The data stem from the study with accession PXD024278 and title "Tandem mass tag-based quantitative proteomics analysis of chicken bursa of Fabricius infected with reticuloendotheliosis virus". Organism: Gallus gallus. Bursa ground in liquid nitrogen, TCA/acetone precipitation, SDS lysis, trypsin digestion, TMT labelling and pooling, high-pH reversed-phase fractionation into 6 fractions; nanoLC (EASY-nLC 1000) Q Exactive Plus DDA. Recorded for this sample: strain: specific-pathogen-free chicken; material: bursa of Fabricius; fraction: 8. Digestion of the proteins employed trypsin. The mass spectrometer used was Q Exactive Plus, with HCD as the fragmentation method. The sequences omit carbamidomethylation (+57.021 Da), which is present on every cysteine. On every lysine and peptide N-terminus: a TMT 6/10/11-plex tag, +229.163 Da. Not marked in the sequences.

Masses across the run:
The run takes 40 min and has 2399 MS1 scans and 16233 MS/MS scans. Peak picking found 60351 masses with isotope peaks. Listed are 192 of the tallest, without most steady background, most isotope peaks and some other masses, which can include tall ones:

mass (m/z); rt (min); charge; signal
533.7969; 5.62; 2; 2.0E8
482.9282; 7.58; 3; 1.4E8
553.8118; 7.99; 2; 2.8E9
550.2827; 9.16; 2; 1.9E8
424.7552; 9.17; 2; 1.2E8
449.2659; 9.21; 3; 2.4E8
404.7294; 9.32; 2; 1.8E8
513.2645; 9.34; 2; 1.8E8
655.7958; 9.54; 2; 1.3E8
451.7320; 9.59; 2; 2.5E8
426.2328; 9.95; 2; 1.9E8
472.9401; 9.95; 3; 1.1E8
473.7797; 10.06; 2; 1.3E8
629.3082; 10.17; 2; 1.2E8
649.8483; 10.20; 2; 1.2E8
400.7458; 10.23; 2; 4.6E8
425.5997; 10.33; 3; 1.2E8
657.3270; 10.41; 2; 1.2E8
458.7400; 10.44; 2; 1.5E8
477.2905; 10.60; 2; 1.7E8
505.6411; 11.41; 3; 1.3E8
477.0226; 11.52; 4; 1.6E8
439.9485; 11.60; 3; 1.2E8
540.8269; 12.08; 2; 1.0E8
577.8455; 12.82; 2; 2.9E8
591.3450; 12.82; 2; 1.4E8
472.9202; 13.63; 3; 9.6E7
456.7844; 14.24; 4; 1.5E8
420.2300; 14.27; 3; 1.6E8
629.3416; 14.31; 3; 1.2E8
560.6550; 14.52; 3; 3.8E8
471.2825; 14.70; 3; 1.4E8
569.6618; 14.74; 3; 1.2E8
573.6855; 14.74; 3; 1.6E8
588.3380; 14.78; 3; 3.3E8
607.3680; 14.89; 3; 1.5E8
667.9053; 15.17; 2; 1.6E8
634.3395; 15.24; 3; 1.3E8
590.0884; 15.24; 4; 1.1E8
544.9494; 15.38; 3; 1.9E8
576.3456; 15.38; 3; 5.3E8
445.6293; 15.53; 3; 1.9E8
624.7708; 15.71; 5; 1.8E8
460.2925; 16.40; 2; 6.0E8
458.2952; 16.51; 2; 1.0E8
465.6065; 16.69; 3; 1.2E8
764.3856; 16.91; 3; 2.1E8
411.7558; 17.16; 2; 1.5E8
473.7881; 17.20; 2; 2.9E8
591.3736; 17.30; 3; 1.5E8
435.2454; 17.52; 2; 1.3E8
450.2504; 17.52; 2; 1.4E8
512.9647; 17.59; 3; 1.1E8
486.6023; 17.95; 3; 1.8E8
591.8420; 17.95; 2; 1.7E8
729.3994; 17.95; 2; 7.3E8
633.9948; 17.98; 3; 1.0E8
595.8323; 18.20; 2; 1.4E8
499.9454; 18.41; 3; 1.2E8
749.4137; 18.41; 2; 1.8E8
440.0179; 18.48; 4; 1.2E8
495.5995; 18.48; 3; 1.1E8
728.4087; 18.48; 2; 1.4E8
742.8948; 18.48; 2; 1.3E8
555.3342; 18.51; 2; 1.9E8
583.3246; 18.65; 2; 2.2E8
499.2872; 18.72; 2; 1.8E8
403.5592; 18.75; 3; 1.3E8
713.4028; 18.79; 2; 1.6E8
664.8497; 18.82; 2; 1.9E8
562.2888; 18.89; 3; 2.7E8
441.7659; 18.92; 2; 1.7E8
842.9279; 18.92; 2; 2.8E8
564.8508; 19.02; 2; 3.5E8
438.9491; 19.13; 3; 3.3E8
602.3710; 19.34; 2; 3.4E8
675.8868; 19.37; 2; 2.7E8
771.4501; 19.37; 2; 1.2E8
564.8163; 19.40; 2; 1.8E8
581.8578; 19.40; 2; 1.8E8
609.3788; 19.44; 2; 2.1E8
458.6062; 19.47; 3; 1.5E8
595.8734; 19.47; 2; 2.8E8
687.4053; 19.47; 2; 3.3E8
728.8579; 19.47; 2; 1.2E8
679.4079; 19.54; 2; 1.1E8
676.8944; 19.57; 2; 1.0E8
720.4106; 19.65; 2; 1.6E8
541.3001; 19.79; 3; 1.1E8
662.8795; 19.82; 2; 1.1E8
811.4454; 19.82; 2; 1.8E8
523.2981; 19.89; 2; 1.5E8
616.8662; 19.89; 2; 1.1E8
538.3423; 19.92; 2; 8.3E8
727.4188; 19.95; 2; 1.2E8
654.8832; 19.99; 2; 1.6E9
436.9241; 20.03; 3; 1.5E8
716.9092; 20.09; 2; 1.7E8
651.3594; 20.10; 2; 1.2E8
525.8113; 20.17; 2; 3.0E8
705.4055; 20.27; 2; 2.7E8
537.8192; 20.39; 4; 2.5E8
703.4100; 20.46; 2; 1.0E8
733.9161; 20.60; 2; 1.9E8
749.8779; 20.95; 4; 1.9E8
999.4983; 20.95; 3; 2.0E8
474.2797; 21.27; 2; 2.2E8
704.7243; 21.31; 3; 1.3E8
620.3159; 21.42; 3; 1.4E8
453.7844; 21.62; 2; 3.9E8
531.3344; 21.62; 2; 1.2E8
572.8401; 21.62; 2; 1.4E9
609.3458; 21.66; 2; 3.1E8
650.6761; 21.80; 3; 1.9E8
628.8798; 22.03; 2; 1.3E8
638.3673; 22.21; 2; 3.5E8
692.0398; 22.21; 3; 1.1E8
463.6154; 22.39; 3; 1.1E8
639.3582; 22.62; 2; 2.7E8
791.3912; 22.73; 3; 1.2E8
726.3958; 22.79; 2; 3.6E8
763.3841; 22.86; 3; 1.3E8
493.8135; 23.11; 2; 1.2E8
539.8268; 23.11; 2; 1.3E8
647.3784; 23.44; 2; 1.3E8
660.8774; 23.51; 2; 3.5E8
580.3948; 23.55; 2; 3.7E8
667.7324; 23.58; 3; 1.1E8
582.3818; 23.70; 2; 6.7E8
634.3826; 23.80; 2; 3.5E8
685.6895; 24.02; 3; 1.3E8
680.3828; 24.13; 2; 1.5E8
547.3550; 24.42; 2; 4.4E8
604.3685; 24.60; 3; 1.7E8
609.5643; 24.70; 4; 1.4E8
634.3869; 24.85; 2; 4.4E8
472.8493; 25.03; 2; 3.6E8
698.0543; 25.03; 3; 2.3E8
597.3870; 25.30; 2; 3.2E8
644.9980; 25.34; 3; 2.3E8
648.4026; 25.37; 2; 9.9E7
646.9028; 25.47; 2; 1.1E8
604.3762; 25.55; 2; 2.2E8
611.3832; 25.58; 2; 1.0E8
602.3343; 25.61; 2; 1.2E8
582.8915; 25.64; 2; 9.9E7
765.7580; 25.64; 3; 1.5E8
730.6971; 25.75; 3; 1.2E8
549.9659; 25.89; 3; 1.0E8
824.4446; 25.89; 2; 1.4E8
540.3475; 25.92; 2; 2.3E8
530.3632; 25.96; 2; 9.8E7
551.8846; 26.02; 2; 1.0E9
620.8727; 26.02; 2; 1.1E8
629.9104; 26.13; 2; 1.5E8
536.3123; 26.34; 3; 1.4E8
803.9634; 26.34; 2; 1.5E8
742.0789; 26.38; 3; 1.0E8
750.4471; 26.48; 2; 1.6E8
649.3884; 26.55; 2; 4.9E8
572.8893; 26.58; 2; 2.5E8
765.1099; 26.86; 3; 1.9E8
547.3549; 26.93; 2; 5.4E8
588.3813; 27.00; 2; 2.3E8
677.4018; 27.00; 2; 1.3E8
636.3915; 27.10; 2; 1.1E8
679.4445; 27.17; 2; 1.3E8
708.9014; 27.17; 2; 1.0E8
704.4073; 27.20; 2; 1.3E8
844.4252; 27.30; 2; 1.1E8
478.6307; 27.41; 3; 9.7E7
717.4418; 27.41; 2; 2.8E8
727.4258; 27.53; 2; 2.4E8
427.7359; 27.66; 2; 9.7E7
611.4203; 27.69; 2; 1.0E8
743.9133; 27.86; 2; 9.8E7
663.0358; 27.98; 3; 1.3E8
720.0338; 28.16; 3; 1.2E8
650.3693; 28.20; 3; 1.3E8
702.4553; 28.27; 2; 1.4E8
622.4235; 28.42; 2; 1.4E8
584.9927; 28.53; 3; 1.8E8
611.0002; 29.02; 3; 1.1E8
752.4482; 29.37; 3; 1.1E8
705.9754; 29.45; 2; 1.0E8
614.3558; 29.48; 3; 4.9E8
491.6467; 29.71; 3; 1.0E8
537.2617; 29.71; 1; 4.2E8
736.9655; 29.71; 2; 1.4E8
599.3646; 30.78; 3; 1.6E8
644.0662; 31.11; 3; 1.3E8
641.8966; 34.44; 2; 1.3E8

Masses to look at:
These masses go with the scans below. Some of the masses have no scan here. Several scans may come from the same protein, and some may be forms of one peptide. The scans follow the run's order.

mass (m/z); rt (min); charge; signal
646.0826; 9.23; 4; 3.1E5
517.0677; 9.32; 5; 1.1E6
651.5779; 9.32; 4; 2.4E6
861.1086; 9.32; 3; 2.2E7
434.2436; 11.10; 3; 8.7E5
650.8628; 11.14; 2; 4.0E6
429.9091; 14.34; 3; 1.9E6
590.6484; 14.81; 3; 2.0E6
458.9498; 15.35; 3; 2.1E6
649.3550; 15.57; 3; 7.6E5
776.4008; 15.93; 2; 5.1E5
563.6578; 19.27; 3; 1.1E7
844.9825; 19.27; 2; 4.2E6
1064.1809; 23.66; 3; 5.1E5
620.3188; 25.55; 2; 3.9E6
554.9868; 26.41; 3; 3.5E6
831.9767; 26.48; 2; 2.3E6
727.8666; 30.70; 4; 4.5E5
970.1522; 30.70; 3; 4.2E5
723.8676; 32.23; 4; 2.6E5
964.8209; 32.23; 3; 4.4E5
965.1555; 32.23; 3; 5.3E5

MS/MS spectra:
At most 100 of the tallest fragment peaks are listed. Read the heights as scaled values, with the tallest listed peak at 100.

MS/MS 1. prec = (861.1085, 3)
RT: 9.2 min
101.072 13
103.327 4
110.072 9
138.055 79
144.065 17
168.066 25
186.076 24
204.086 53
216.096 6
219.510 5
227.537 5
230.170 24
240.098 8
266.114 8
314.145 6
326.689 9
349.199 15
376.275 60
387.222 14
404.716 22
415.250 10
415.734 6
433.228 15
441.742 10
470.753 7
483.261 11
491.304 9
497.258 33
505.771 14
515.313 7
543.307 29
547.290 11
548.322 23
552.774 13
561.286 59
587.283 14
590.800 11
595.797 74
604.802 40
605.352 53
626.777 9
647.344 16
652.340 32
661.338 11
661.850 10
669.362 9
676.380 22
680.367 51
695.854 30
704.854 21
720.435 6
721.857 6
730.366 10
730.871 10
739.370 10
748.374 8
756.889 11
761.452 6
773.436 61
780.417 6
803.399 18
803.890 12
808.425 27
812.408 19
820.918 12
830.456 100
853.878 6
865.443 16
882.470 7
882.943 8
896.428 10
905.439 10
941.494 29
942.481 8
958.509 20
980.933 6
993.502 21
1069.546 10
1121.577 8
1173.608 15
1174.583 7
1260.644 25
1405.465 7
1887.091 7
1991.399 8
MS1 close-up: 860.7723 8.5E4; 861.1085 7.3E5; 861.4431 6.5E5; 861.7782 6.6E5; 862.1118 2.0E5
What each peak is:
imm. Q 101.072
imm. H 110.072
internal-QS 216.096
intact tag 230.170
internal-QGQ 314.145
y1 376.275
y6^2+ 387.222
b5^2+ 404.716
b2 415.250
y7^2+ 415.734
b6^2+ 433.228
y8-18^2+ 470.753
y2 491.304
b7^2+ 497.258
a3 515.313
b3 543.307
y3 548.322
b8-17^2+ 552.774
b8^2+ 561.286
b9-18^2+ 595.797
b9^2+ 604.802
y4 605.352
b10-18^2+ 652.340
b10^2+ 661.338
y5 676.380
b4 680.367
b11-18^2+ 695.854
b11^2+ 704.854
y13^2+ 730.871
b12-18^2+ 739.370
b12^2+ 748.374
y6 773.436
b13-18^2+ 803.399
b13-17^2+ 803.890
b5 808.425
b13^2+ 812.408
y7 830.456
b6 865.443
b15-17^2+ 896.428
y8-17 941.494
y17-18^2+ 942.481
y8 958.509
b7 993.502
y9-17 1069.546
b8 1121.577
y10 1173.608
y11 1260.644
Suggested sequence: GQQHQGQQSLSSQQGPAGGDK
P(correct): 0.99

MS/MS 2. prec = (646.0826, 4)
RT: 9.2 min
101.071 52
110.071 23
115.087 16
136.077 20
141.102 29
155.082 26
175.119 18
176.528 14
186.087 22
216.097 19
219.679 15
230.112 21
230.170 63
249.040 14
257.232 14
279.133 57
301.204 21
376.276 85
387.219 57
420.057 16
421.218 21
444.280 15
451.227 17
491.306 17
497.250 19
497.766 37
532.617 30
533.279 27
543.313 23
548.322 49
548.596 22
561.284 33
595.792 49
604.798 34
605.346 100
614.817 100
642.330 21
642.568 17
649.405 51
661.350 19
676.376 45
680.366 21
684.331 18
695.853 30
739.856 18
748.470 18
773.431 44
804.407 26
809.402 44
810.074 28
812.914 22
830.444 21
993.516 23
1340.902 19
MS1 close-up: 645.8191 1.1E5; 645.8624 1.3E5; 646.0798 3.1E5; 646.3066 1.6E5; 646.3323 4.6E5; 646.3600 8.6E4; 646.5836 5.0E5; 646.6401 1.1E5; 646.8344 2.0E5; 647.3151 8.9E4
Same neutral mass as scan 1, at another charge and at about the same time. Shared peaks include that scan's y1, y2, y3, y4, y5, y6, y6^2+ and y7.
What each peak is:
imm. Q 101.071
imm. H 110.071
internal-GP 155.082
internal-QG 186.087
internal-QS 216.097
intact tag 230.170
y1 376.276
y6^2+ 387.219
y2 491.306
b7^2+ 497.250
b3 543.313
y3 548.322
b8^2+ 561.284
b9-18^2+ 595.792
b9^2+ 604.798
y4 605.346
b10^2+ 661.350
y5 676.376
b4 680.366
b11-18^2+ 695.853
b12-17^2+ 739.856
y6 773.431
y7 830.444
b7 993.516
Suggested sequence: GQQHQGQQSLSSQQGPAGGDK
P(correct): 0.99

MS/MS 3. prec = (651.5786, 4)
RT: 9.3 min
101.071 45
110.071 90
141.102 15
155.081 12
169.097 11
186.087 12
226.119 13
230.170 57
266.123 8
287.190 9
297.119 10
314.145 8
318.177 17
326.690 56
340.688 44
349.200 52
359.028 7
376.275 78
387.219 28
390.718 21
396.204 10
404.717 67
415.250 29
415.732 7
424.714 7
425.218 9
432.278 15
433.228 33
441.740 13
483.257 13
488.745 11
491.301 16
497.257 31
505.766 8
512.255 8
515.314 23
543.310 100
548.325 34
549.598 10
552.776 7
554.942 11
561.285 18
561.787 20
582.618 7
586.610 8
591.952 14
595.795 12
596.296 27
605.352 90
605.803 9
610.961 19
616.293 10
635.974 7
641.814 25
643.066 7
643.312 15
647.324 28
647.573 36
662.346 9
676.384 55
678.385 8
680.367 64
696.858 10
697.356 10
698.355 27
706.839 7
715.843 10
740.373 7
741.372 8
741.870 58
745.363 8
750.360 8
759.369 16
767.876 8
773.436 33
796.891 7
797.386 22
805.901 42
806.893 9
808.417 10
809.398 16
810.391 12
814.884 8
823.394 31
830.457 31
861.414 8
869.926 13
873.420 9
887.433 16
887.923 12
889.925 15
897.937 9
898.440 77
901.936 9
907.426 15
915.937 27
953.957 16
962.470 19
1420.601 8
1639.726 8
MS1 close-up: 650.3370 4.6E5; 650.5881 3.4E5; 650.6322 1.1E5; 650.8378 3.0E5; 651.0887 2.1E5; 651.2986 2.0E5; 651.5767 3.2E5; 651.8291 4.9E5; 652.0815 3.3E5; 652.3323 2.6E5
What each peak is: -
Suggested sequence: unassigned

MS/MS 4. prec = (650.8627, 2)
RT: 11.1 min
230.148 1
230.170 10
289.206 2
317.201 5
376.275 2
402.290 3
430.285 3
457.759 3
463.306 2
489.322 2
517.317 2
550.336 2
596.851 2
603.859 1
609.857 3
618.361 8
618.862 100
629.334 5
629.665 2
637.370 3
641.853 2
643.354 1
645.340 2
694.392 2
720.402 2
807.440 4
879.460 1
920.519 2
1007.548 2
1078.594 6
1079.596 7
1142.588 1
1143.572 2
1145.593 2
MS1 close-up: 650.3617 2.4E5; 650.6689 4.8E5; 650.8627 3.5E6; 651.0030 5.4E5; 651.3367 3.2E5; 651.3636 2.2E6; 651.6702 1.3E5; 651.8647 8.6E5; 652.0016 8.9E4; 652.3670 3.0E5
What each peak is:
intact tag 230.170
a1 289.206
b1 317.201
y1 376.275
a2 402.290
b2 430.285
y2 463.306
a3 489.322
b3 517.317
y3 550.336
precursor-64^2+ 618.862
y4 637.370
precursor-18^2+ 641.853
y5-64 720.402
y6-64 807.440
y7-64 920.519
Suggested sequence: SISM[+15.9949]SSSK
P(correct): 0.90

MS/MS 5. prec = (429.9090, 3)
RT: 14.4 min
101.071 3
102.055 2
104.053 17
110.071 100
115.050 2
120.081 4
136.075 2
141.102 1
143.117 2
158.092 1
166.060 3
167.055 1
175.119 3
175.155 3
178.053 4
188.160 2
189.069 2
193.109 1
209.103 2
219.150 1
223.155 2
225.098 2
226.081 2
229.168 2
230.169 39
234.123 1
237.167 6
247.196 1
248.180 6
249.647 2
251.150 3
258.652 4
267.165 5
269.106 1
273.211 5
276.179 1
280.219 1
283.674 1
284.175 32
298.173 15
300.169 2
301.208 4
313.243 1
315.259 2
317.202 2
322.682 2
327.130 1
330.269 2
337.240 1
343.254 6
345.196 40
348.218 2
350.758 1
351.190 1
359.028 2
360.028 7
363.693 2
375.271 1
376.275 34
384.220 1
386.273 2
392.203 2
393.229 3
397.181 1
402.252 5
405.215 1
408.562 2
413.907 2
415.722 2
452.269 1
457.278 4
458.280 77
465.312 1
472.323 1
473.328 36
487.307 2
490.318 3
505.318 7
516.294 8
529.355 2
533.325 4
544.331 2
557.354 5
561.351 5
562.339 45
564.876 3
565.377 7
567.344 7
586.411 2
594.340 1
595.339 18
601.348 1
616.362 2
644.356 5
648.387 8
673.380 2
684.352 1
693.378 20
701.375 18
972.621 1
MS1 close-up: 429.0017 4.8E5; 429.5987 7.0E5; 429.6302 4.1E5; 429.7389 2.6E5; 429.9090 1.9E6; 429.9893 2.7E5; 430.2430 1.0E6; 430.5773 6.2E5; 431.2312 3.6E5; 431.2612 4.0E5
What each peak is:
imm. E 102.055
imm. M 104.053
imm. H 110.071
internal-MG 189.069
internal-LH-28 223.155
intact tag 230.169
internal-LH 251.150
internal-HM 269.106
b3^2+ 298.173
a1 317.202
b1 345.196
b4^2+ 363.693
y1 376.275
b5^2+ 392.203
y5^2+ 415.722
b2 458.280
y2-18 487.307
y2 505.318
y3-18 544.331
y3 562.339
a3 567.344
b3 595.339
precursor^2+ 644.356
y4 693.378
Suggested sequence: DLHMGEK
P(correct): 0.99

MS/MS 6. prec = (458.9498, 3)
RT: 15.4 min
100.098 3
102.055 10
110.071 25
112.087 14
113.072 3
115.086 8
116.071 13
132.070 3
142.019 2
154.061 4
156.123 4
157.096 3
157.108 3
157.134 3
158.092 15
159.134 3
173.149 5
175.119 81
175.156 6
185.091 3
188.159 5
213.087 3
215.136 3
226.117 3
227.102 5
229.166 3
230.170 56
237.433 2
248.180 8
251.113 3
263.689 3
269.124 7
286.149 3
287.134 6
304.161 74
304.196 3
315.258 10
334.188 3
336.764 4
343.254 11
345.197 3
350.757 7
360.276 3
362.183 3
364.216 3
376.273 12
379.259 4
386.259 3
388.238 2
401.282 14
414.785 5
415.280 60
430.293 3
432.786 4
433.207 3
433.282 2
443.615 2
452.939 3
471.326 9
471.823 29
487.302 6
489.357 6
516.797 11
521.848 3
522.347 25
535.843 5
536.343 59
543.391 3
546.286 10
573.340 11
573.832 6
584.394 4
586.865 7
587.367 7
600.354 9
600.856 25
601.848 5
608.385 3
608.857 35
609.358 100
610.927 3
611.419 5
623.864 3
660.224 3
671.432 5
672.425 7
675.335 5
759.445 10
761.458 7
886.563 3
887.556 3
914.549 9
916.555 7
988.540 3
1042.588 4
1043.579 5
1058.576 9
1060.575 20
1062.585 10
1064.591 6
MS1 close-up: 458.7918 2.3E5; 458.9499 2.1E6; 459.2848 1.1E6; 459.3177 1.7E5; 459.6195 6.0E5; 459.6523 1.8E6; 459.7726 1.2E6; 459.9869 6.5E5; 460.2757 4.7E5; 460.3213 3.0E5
What each peak is:
imm. E 102.055
imm. R-17 112.087
y1-18 157.108
y1-17 158.092
y1 175.119
intact tag 230.170
y2-18 286.149
y2-17 287.134
y2 304.161
a1 315.258
b1 343.254
b2^2+ 350.757
b3^2+ 415.280
y3 433.207
b4^2+ 471.823
y6^2+ 516.797
b5^2+ 536.343
y4 546.286
y5 675.335
Suggested sequence: LKELEER
P(correct): 0.55
Competing matches: LKEIEER (prob. 0.35); IKELEER (prob. 0.05)

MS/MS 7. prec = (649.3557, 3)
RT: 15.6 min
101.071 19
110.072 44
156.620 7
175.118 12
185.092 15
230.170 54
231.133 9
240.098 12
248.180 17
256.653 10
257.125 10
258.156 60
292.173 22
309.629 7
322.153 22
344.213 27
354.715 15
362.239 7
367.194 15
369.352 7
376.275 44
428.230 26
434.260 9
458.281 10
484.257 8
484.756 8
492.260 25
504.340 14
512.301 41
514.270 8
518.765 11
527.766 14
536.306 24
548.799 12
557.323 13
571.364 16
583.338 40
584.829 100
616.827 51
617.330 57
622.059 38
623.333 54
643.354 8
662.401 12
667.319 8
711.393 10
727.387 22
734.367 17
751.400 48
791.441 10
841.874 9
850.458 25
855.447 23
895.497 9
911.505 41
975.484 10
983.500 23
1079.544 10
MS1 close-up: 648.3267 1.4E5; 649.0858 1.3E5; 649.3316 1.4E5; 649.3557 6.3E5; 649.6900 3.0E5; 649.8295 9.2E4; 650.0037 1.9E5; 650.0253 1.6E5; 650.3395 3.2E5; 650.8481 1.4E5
What each peak is: -
Suggested sequence: not identified

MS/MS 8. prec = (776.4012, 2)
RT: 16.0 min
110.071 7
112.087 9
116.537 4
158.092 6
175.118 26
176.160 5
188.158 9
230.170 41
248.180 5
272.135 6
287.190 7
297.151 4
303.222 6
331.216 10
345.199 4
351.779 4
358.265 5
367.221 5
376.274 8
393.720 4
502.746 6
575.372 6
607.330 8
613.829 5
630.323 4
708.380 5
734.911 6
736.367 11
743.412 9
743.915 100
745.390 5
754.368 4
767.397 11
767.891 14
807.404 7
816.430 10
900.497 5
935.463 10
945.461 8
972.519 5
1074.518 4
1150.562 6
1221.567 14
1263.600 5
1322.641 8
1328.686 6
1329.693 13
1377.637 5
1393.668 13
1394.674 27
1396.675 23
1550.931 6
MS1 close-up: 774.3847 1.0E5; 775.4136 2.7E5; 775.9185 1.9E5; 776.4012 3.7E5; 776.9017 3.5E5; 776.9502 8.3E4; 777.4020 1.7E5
What each peak is:
imm. R-17 112.087
y1-17 158.092
y1 175.118
intact tag 230.170
y2-17 272.135
a1 303.222
b1 331.216
b3 607.330
b4 736.367
y6 745.390
precursor-18^2+ 767.397
precursor-17^2+ 767.891
b5 807.404
y7 816.430
b6 935.463
y8 945.461
y9 1074.518
b8 1150.562
y10 1221.567
Suggested sequence: TFQ[+0.9840]EAQSQLNR
P(correct): 0.99

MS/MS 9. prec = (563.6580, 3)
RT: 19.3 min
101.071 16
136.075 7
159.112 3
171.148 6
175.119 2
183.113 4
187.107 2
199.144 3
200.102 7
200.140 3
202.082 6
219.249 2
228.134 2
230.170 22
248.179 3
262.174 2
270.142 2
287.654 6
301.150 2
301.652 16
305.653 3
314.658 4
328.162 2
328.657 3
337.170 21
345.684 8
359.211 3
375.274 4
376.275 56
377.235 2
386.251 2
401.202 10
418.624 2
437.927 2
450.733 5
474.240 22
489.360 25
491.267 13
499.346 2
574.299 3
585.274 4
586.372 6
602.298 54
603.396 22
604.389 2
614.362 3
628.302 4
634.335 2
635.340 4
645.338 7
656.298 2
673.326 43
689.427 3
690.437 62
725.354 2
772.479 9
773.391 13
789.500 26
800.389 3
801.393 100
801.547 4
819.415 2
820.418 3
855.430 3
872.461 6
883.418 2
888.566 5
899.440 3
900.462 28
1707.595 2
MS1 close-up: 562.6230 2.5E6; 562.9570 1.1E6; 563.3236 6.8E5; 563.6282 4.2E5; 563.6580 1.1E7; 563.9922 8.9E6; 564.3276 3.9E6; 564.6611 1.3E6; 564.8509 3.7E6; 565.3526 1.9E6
What each peak is:
imm. Q 101.071
internal-VS-28 159.112
internal-VV-28 171.148
internal-VS 187.107
internal-VV 199.144
internal-QA 200.102
internal-QV-28 200.140
internal-SN 202.082
internal-QV 228.134
intact tag 230.170
internal-VSN 301.150
internal-QAQ 328.162
b1 359.211
y1 376.275
y5-18^2+ 386.251
b2 474.240
y2 489.360
a3 574.299
b3-17 585.274
y3-17 586.372
b3 602.298
y3 603.396
a4 645.338
b4 673.326
y4 690.437
y5-17 772.479
y5 789.500
b5 801.393
a6 872.461
y6 888.566
b6 900.462
Suggested sequence: EDQAQVVSNLK
P(correct): 0.99

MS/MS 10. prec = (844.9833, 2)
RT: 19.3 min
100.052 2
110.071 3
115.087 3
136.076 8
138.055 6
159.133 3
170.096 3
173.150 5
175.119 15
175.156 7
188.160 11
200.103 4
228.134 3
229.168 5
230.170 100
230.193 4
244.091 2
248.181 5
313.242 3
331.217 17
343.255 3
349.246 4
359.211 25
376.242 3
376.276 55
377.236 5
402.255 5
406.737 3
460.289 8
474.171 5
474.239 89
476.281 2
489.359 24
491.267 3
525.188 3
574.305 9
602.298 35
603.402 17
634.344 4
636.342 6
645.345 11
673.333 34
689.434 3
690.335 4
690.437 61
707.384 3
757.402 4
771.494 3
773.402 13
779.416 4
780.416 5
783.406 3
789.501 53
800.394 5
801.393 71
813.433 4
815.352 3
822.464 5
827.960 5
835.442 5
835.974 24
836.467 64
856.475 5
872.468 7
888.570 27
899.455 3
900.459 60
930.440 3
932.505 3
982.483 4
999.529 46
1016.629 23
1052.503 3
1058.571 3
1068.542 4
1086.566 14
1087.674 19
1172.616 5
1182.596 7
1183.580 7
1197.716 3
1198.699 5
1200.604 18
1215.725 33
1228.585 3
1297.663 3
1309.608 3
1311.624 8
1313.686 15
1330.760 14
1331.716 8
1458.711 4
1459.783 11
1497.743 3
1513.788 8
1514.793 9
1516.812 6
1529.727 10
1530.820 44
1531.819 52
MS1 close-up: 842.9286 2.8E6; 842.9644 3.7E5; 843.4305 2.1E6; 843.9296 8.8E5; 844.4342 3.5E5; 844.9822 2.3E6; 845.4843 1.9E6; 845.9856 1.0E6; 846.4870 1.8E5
Same neutral mass as scan 9, in a different charge state and at about the same time. Shared peaks include scan 9's b5, b6, y1, y2, y3, y4, y5 and y6.
What each peak is:
internal-QA 200.103
internal-QV 228.134
intact tag 230.170
internal-DQ 244.091
a1 331.217
b1 359.211
y1 376.276
b2 474.239
y2 489.359
a3 574.305
b3 602.298
y3 603.402
b4 673.333
y4 690.437
y5-18 771.494
a5 773.402
y5 789.501
b5 801.393
precursor-18^2+ 835.974
precursor-17^2+ 836.467
a6 872.468
y6 888.570
b6 900.459
b7 999.529
y7 1016.629
a8 1058.571
b8-18 1068.542
b8 1086.566
y8 1087.674
a9 1172.616
b9-18 1182.596
b9-17 1183.580
y9-18 1197.716
y9-17 1198.699
b9 1200.604
y9 1215.725
b10 1313.686
y10 1330.760
Suggested sequence: EDQAQVVSNLK
P(correct): 0.99

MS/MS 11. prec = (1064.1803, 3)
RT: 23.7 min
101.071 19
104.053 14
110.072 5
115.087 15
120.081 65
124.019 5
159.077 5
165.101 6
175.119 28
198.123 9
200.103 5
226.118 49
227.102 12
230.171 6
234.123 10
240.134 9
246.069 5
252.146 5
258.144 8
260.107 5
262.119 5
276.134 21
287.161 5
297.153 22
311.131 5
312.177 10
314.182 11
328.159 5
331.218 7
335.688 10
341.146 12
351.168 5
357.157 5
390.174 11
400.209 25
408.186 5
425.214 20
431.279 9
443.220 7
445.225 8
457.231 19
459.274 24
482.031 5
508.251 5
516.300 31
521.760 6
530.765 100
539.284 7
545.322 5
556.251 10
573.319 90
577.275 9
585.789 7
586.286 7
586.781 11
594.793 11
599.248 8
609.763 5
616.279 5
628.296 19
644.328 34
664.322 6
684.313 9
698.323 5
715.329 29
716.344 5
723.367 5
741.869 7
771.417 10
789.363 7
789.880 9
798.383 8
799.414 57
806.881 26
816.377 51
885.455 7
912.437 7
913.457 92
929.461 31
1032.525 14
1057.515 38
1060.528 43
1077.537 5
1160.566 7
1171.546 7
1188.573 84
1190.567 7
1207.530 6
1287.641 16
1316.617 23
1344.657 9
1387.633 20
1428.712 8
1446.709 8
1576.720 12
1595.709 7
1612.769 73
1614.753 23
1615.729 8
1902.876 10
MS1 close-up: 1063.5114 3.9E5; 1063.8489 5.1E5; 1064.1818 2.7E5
What each peak is:
imm. Q 101.071
imm. M 104.053
imm. H 110.072
imm. F 120.081
internal-GT 159.077
y1 175.119
internal-PQ-28 198.123
internal-QA 200.103
internal-PQ 226.118
internal-PE 227.102
intact tag 230.171
internal-NF-28 234.123
internal-VGT-18 240.134
internal-VGT 258.144
internal-QM 260.107
internal-NF 262.119
internal-FQ 276.134
internal-PQA 297.153
y2 312.177
internal-QAQ 328.159
b1 331.218
internal-PEN 341.146
internal-MPQ 357.157
internal-NFQ 390.174
internal-PQAQ 425.214
a3 431.279
y3 443.220
b3 459.274
b4 516.300
a5 545.322
internal-PQAQM 556.251
b5 573.319
y10-18^2+ 585.789
y10-18^2+ isotope 586.286
y10^2+ 594.793
y5 628.296
internal-PQAQMQ 684.313
y6 715.329
a7 771.417
b7 799.414
y14^2+ 806.881
y7 816.377
a8 885.455
y8-17 912.437
b8 913.457
y8 929.461
a9 1032.525
y9 1057.515
b9 1060.528
b10-17 1171.546
b10 1188.573
b11 1287.641
y11 1316.617
b12 1344.657
y12 1387.633
b13-17 1428.712
y14 1612.769
Suggested sequence: TGAGGPENFQVGTMPQAQMQITSGQMHR picked at isotope +2
P(correct): 0.99

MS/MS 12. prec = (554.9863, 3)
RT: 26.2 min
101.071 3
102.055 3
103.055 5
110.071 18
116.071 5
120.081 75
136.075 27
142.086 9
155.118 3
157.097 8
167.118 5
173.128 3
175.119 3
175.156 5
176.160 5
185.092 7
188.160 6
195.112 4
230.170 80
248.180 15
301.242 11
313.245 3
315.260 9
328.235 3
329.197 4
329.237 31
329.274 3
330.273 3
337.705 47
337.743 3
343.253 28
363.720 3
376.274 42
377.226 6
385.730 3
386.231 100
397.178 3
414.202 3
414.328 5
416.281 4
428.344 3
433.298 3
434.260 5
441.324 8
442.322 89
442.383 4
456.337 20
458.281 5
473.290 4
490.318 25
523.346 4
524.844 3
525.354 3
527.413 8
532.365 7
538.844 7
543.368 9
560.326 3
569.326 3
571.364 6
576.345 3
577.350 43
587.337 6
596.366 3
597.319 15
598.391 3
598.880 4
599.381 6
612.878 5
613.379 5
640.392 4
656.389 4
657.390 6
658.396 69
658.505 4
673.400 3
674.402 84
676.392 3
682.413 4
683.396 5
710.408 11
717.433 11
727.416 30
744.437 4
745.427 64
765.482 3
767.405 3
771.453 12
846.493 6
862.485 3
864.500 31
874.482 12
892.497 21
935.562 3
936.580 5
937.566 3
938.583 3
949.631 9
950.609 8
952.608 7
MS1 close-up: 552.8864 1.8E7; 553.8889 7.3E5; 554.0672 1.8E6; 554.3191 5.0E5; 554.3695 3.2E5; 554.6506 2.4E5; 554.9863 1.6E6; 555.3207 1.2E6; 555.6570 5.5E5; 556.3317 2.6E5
What each peak is:
imm. F 120.081
internal-PS-28 157.097
internal-PP-28 167.118
internal-PS 185.092
internal-PP 195.112
intact tag 230.170
a1 315.260
y4^2+ 337.705
b1 343.253
y1 376.274
y5-18^2+ 377.226
y5^2+ 386.231
a2 428.344
b2 456.337
y2-17 473.290
y2 490.318
b3-18 525.354
b3 543.368
y3-17 560.326
y3 577.350
b4-18 640.392
y4-18 656.389
b4 658.396
y4 674.402
a5 717.433
b5-18 727.416
b5 745.427
y5 771.453
a6 864.500
b6-18 874.482
b6 892.497
Suggested sequence: LLSDSFPPSNK
P(correct): 0.99

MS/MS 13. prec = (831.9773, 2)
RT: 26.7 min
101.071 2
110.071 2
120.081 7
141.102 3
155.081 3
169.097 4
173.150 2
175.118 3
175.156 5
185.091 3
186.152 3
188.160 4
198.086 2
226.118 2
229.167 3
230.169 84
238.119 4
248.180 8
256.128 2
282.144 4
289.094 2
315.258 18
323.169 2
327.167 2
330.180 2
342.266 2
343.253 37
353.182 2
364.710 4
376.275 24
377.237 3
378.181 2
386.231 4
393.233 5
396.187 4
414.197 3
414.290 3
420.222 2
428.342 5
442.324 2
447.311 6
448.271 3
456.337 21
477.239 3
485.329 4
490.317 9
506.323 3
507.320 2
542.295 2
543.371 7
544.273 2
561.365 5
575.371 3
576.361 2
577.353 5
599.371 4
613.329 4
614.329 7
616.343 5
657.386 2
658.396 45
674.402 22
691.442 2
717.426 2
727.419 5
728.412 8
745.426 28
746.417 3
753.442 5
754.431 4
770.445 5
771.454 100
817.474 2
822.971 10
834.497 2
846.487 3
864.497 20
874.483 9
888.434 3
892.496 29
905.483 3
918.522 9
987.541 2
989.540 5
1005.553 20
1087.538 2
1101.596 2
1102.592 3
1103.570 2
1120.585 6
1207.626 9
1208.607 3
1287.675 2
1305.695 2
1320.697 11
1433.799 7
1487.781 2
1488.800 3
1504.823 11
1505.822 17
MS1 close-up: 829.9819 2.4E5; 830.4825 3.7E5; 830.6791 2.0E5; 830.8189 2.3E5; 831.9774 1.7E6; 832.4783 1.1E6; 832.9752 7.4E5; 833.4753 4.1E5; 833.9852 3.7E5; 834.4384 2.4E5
The same neutral mass as scan 12, at another charge. Recurring here: that scan's b5, b6, y1, y2, y3, y4, y5 and y5^2+.
What each peak is:
imm. F 120.081
internal-PS 185.091
intact tag 230.169
internal-PPS 282.144
a1 315.258
b1 343.253
y1 376.275
y5^2+ 386.231
internal-PPSN 396.187
a2 428.342
b2 456.337
y2 490.317
b3 543.371
y3 577.353
b4 658.396
y4 674.402
b5-18 727.419
b5 745.426
y5-18 753.442
y5-17 754.431
y5 771.454
precursor-18^2+ 822.971
a6 864.497
b6-18 874.483
b6 892.496
y6 918.522
y7-18 987.541
b7 989.540
y7 1005.553
y8 1120.585
b10 1287.675
y10 1320.697
Suggested sequence: LLSDSFPPSNK
P(correct): 0.99

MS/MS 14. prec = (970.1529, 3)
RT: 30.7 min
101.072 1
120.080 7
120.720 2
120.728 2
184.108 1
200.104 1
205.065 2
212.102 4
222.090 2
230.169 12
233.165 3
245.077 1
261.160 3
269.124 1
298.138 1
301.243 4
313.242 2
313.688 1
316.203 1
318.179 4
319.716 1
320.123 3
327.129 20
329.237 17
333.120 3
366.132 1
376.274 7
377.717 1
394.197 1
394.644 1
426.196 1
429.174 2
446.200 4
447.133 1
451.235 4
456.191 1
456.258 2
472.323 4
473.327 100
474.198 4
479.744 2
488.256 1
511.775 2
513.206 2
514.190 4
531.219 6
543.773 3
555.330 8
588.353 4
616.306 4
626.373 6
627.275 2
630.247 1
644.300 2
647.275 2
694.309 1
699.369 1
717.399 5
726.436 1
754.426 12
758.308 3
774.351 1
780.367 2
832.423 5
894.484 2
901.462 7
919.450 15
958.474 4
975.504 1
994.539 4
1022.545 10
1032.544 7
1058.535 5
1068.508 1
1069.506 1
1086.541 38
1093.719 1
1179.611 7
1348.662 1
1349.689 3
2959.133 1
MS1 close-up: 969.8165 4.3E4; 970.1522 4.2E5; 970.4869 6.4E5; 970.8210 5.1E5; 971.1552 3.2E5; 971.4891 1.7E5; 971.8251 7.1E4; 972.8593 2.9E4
What each peak is:
imm. Q 101.072
imm. F 120.080
internal-PN-28 184.108
internal-AQ 200.104
internal-M[+15.9949]G 205.065
internal-PN 212.102
intact tag 230.169
internal-LF-28 233.165
internal-DE 245.077
internal-LF 261.160
internal-PEA 298.138
a1 301.243
internal-FGL 318.179
internal-DFG 320.123
internal-PND 327.129
b1 329.237
internal-QM[+15.9949]G 333.120
y1 376.274
internal-PEAQ 426.196
internal-SDED 447.133
y2 473.327
internal-PNDF 474.198
internal-PNDFG 531.219
b3 555.330
y3 588.353
b4 626.373
internal-PNDFGL 644.300
y4 717.399
a5 726.436
b5 754.426
y5 832.423
b7-64 894.484
b6 901.462
y6 919.450
b7 958.474
b8-64 1022.545
y7 1032.544
b8-17 1069.506
b8 1086.541
y8 1179.611
b11-64 1348.662
y10 1349.689
Suggested sequence: VPEAQM[+15.9949]GQPNDFGLFLSDEDPK
P(correct): 0.99

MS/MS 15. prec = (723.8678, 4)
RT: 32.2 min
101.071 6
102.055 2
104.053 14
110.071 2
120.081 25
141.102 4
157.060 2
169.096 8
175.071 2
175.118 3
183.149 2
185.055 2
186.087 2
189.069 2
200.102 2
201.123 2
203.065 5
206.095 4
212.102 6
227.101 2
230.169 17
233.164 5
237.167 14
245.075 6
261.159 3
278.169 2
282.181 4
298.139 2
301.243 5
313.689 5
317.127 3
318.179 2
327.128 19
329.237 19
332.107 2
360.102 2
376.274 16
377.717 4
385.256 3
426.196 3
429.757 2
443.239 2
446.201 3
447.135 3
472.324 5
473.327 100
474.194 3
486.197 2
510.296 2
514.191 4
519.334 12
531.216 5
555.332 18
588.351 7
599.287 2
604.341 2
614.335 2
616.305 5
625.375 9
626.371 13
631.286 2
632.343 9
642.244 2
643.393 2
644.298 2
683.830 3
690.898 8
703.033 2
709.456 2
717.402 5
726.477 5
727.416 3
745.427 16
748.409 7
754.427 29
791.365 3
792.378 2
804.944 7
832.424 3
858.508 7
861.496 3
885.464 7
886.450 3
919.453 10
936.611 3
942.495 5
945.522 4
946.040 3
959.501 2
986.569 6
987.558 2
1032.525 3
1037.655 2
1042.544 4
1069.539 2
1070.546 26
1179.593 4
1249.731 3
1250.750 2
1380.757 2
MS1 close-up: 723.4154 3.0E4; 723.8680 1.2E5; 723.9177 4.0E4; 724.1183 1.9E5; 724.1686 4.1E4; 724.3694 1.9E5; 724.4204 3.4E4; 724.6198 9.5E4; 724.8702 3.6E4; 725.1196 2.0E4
Relative to scan 14, the neutral mass is about 15.99 Da lighter. Recurring here: scan 14's y1, y2, y3, y4, y5, y6, y7 and y8. Shifted by that mass: that scan's b6 to 885.464, b7 to 942.495, b8 to 1070.546.
What each peak is:
imm. Q 101.071
imm. E 102.055
imm. M 104.053
imm. F 120.081
internal-SD-28 175.071
internal-SD-18 185.055
internal-GQ 186.087
internal-MG 189.069
internal-AQ 200.102
internal-LS 201.123
internal-SD 203.065
internal-PN 212.102
internal-PE 227.101
intact tag 230.169
internal-LF-28 233.164
y2^2+ 237.167
internal-DE 245.075
internal-LF 261.159
internal-PEA 298.139
a1 301.243
internal-QMG 317.127
internal-FGL 318.179
internal-PND 327.128
b1 329.237
internal-SDE 332.107
internal-DED 360.102
y1 376.274
internal-PEAQ 426.196
internal-SDED 447.135
y2 473.327
internal-PNDF 474.194
internal-PNDFG 531.216
b3 555.332
y3 588.351
b4 626.371
internal-PNDFGL 644.298
y4 717.402
b5 754.427
y5 832.424
b6 885.464
y6 919.453
b7 942.495
y7 1032.525
a8 1042.544
b8 1070.546
y8 1179.593
Suggested sequence: VPEAQMGQPNDFGLFLSDEDPK
P(correct): 0.99

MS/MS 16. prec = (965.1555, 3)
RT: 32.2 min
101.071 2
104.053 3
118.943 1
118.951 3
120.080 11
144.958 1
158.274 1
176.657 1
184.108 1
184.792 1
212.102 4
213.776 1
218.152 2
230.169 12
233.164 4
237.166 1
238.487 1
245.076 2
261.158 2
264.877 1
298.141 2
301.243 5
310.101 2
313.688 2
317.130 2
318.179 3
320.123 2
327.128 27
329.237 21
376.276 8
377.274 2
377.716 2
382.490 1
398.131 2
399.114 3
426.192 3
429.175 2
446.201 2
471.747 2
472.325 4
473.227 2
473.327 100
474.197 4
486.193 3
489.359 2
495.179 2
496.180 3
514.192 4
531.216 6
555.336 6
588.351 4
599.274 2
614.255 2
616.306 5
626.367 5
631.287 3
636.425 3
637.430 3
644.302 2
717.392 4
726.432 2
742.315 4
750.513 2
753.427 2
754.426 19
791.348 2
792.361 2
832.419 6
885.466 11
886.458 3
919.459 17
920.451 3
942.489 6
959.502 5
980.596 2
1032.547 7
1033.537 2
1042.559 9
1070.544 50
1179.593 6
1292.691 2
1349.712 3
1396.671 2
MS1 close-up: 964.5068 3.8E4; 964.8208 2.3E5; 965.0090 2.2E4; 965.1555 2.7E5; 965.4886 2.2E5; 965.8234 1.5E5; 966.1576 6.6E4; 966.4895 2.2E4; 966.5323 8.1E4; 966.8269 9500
What each peak is:
imm. Q 101.071
imm. M 104.053
imm. F 120.080
internal-PN-28 184.108
internal-PN 212.102
intact tag 230.169
internal-LF-28 233.164
y2^2+ 237.166
internal-DE 245.076
internal-LF 261.158
internal-PEA 298.141
a1 301.243
internal-FGL 318.179
internal-DFG 320.123
internal-PND 327.128
b1 329.237
y1 376.276
y2 473.327
internal-PNDF 474.197
internal-PNDFG 531.216
b3 555.336
y3 588.351
internal-PEAQMG 614.255
b4 626.367
internal-PNDFGL 644.302
y4 717.392
a5 726.432
b5 754.426
y5 832.419
b6 885.466
y6 919.459
b7 942.489
y7 1032.547
b8 1070.544
y8 1179.593
y9 1292.691
y10 1349.712
b11 1396.671
Suggested sequence: VPEAQMGQPNDFGLFLSDEDPK picked at isotope +1
P(correct): 0.99

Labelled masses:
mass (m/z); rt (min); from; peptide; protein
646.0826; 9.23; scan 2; GQQHQGQQSLSSQQGPAGGDK; SFPQ
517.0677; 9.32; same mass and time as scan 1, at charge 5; GQQHQGQQSLSSQQGPAGGDK; SFPQ
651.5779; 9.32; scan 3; no label; -
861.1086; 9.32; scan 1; GQQHQGQQSLSSQQGPAGGDK; SFPQ
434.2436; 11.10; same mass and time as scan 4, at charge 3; SISM[+15.9949]SSSK; TLN1
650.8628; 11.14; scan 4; SISM[+15.9949]SSSK; TLN1
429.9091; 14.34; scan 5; DLHMGEK; GOLGA4
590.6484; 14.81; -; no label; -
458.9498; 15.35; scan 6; LKELEER (I or L uncertain); GOLGA4
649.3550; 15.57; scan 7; no label; -
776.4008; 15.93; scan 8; TFQ[+0.9840]EAQSQLNR; TLN1
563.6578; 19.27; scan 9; EDQAQVVSNLK; TLN1
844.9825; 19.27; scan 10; EDQAQVVSNLK; TLN1
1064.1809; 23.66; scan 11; TGAGGPENFQVGTMPQAQMQITSGQMHR picked at isotope +2; TLN1
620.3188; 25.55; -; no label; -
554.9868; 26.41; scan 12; LLSDSFPPSNK; TLN1
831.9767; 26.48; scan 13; LLSDSFPPSNK; TLN1
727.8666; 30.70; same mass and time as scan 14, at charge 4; VPEAQM[+15.9949]GQPNDFGLFLSDEDPK; TLN1
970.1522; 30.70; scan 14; VPEAQM[+15.9949]GQPNDFGLFLSDEDPK; TLN1
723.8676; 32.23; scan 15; VPEAQMGQPNDFGLFLSDEDPK; TLN1
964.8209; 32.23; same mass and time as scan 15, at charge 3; VPEAQMGQPNDFGLFLSDEDPK; TLN1
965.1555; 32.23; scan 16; VPEAQMGQPNDFGLFLSDEDPK picked at isotope +1; TLN1

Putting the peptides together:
- Scans 4, 8, 9, 10, 11, 12, 13, 14, 15 and 16: 6 peptides of Talin-1 (TLN1, P54939). These scans cover residues 36-57, 455-482, 1222-1243 and 1295-1313 of its 2541 residues.
- Scans 5 and 6: 2 peptides of Golgin A4 (GOLGA4, A0A8V0Z9P4). These scans cover residues 399-405 and 1667-1673 of its 2285 residues.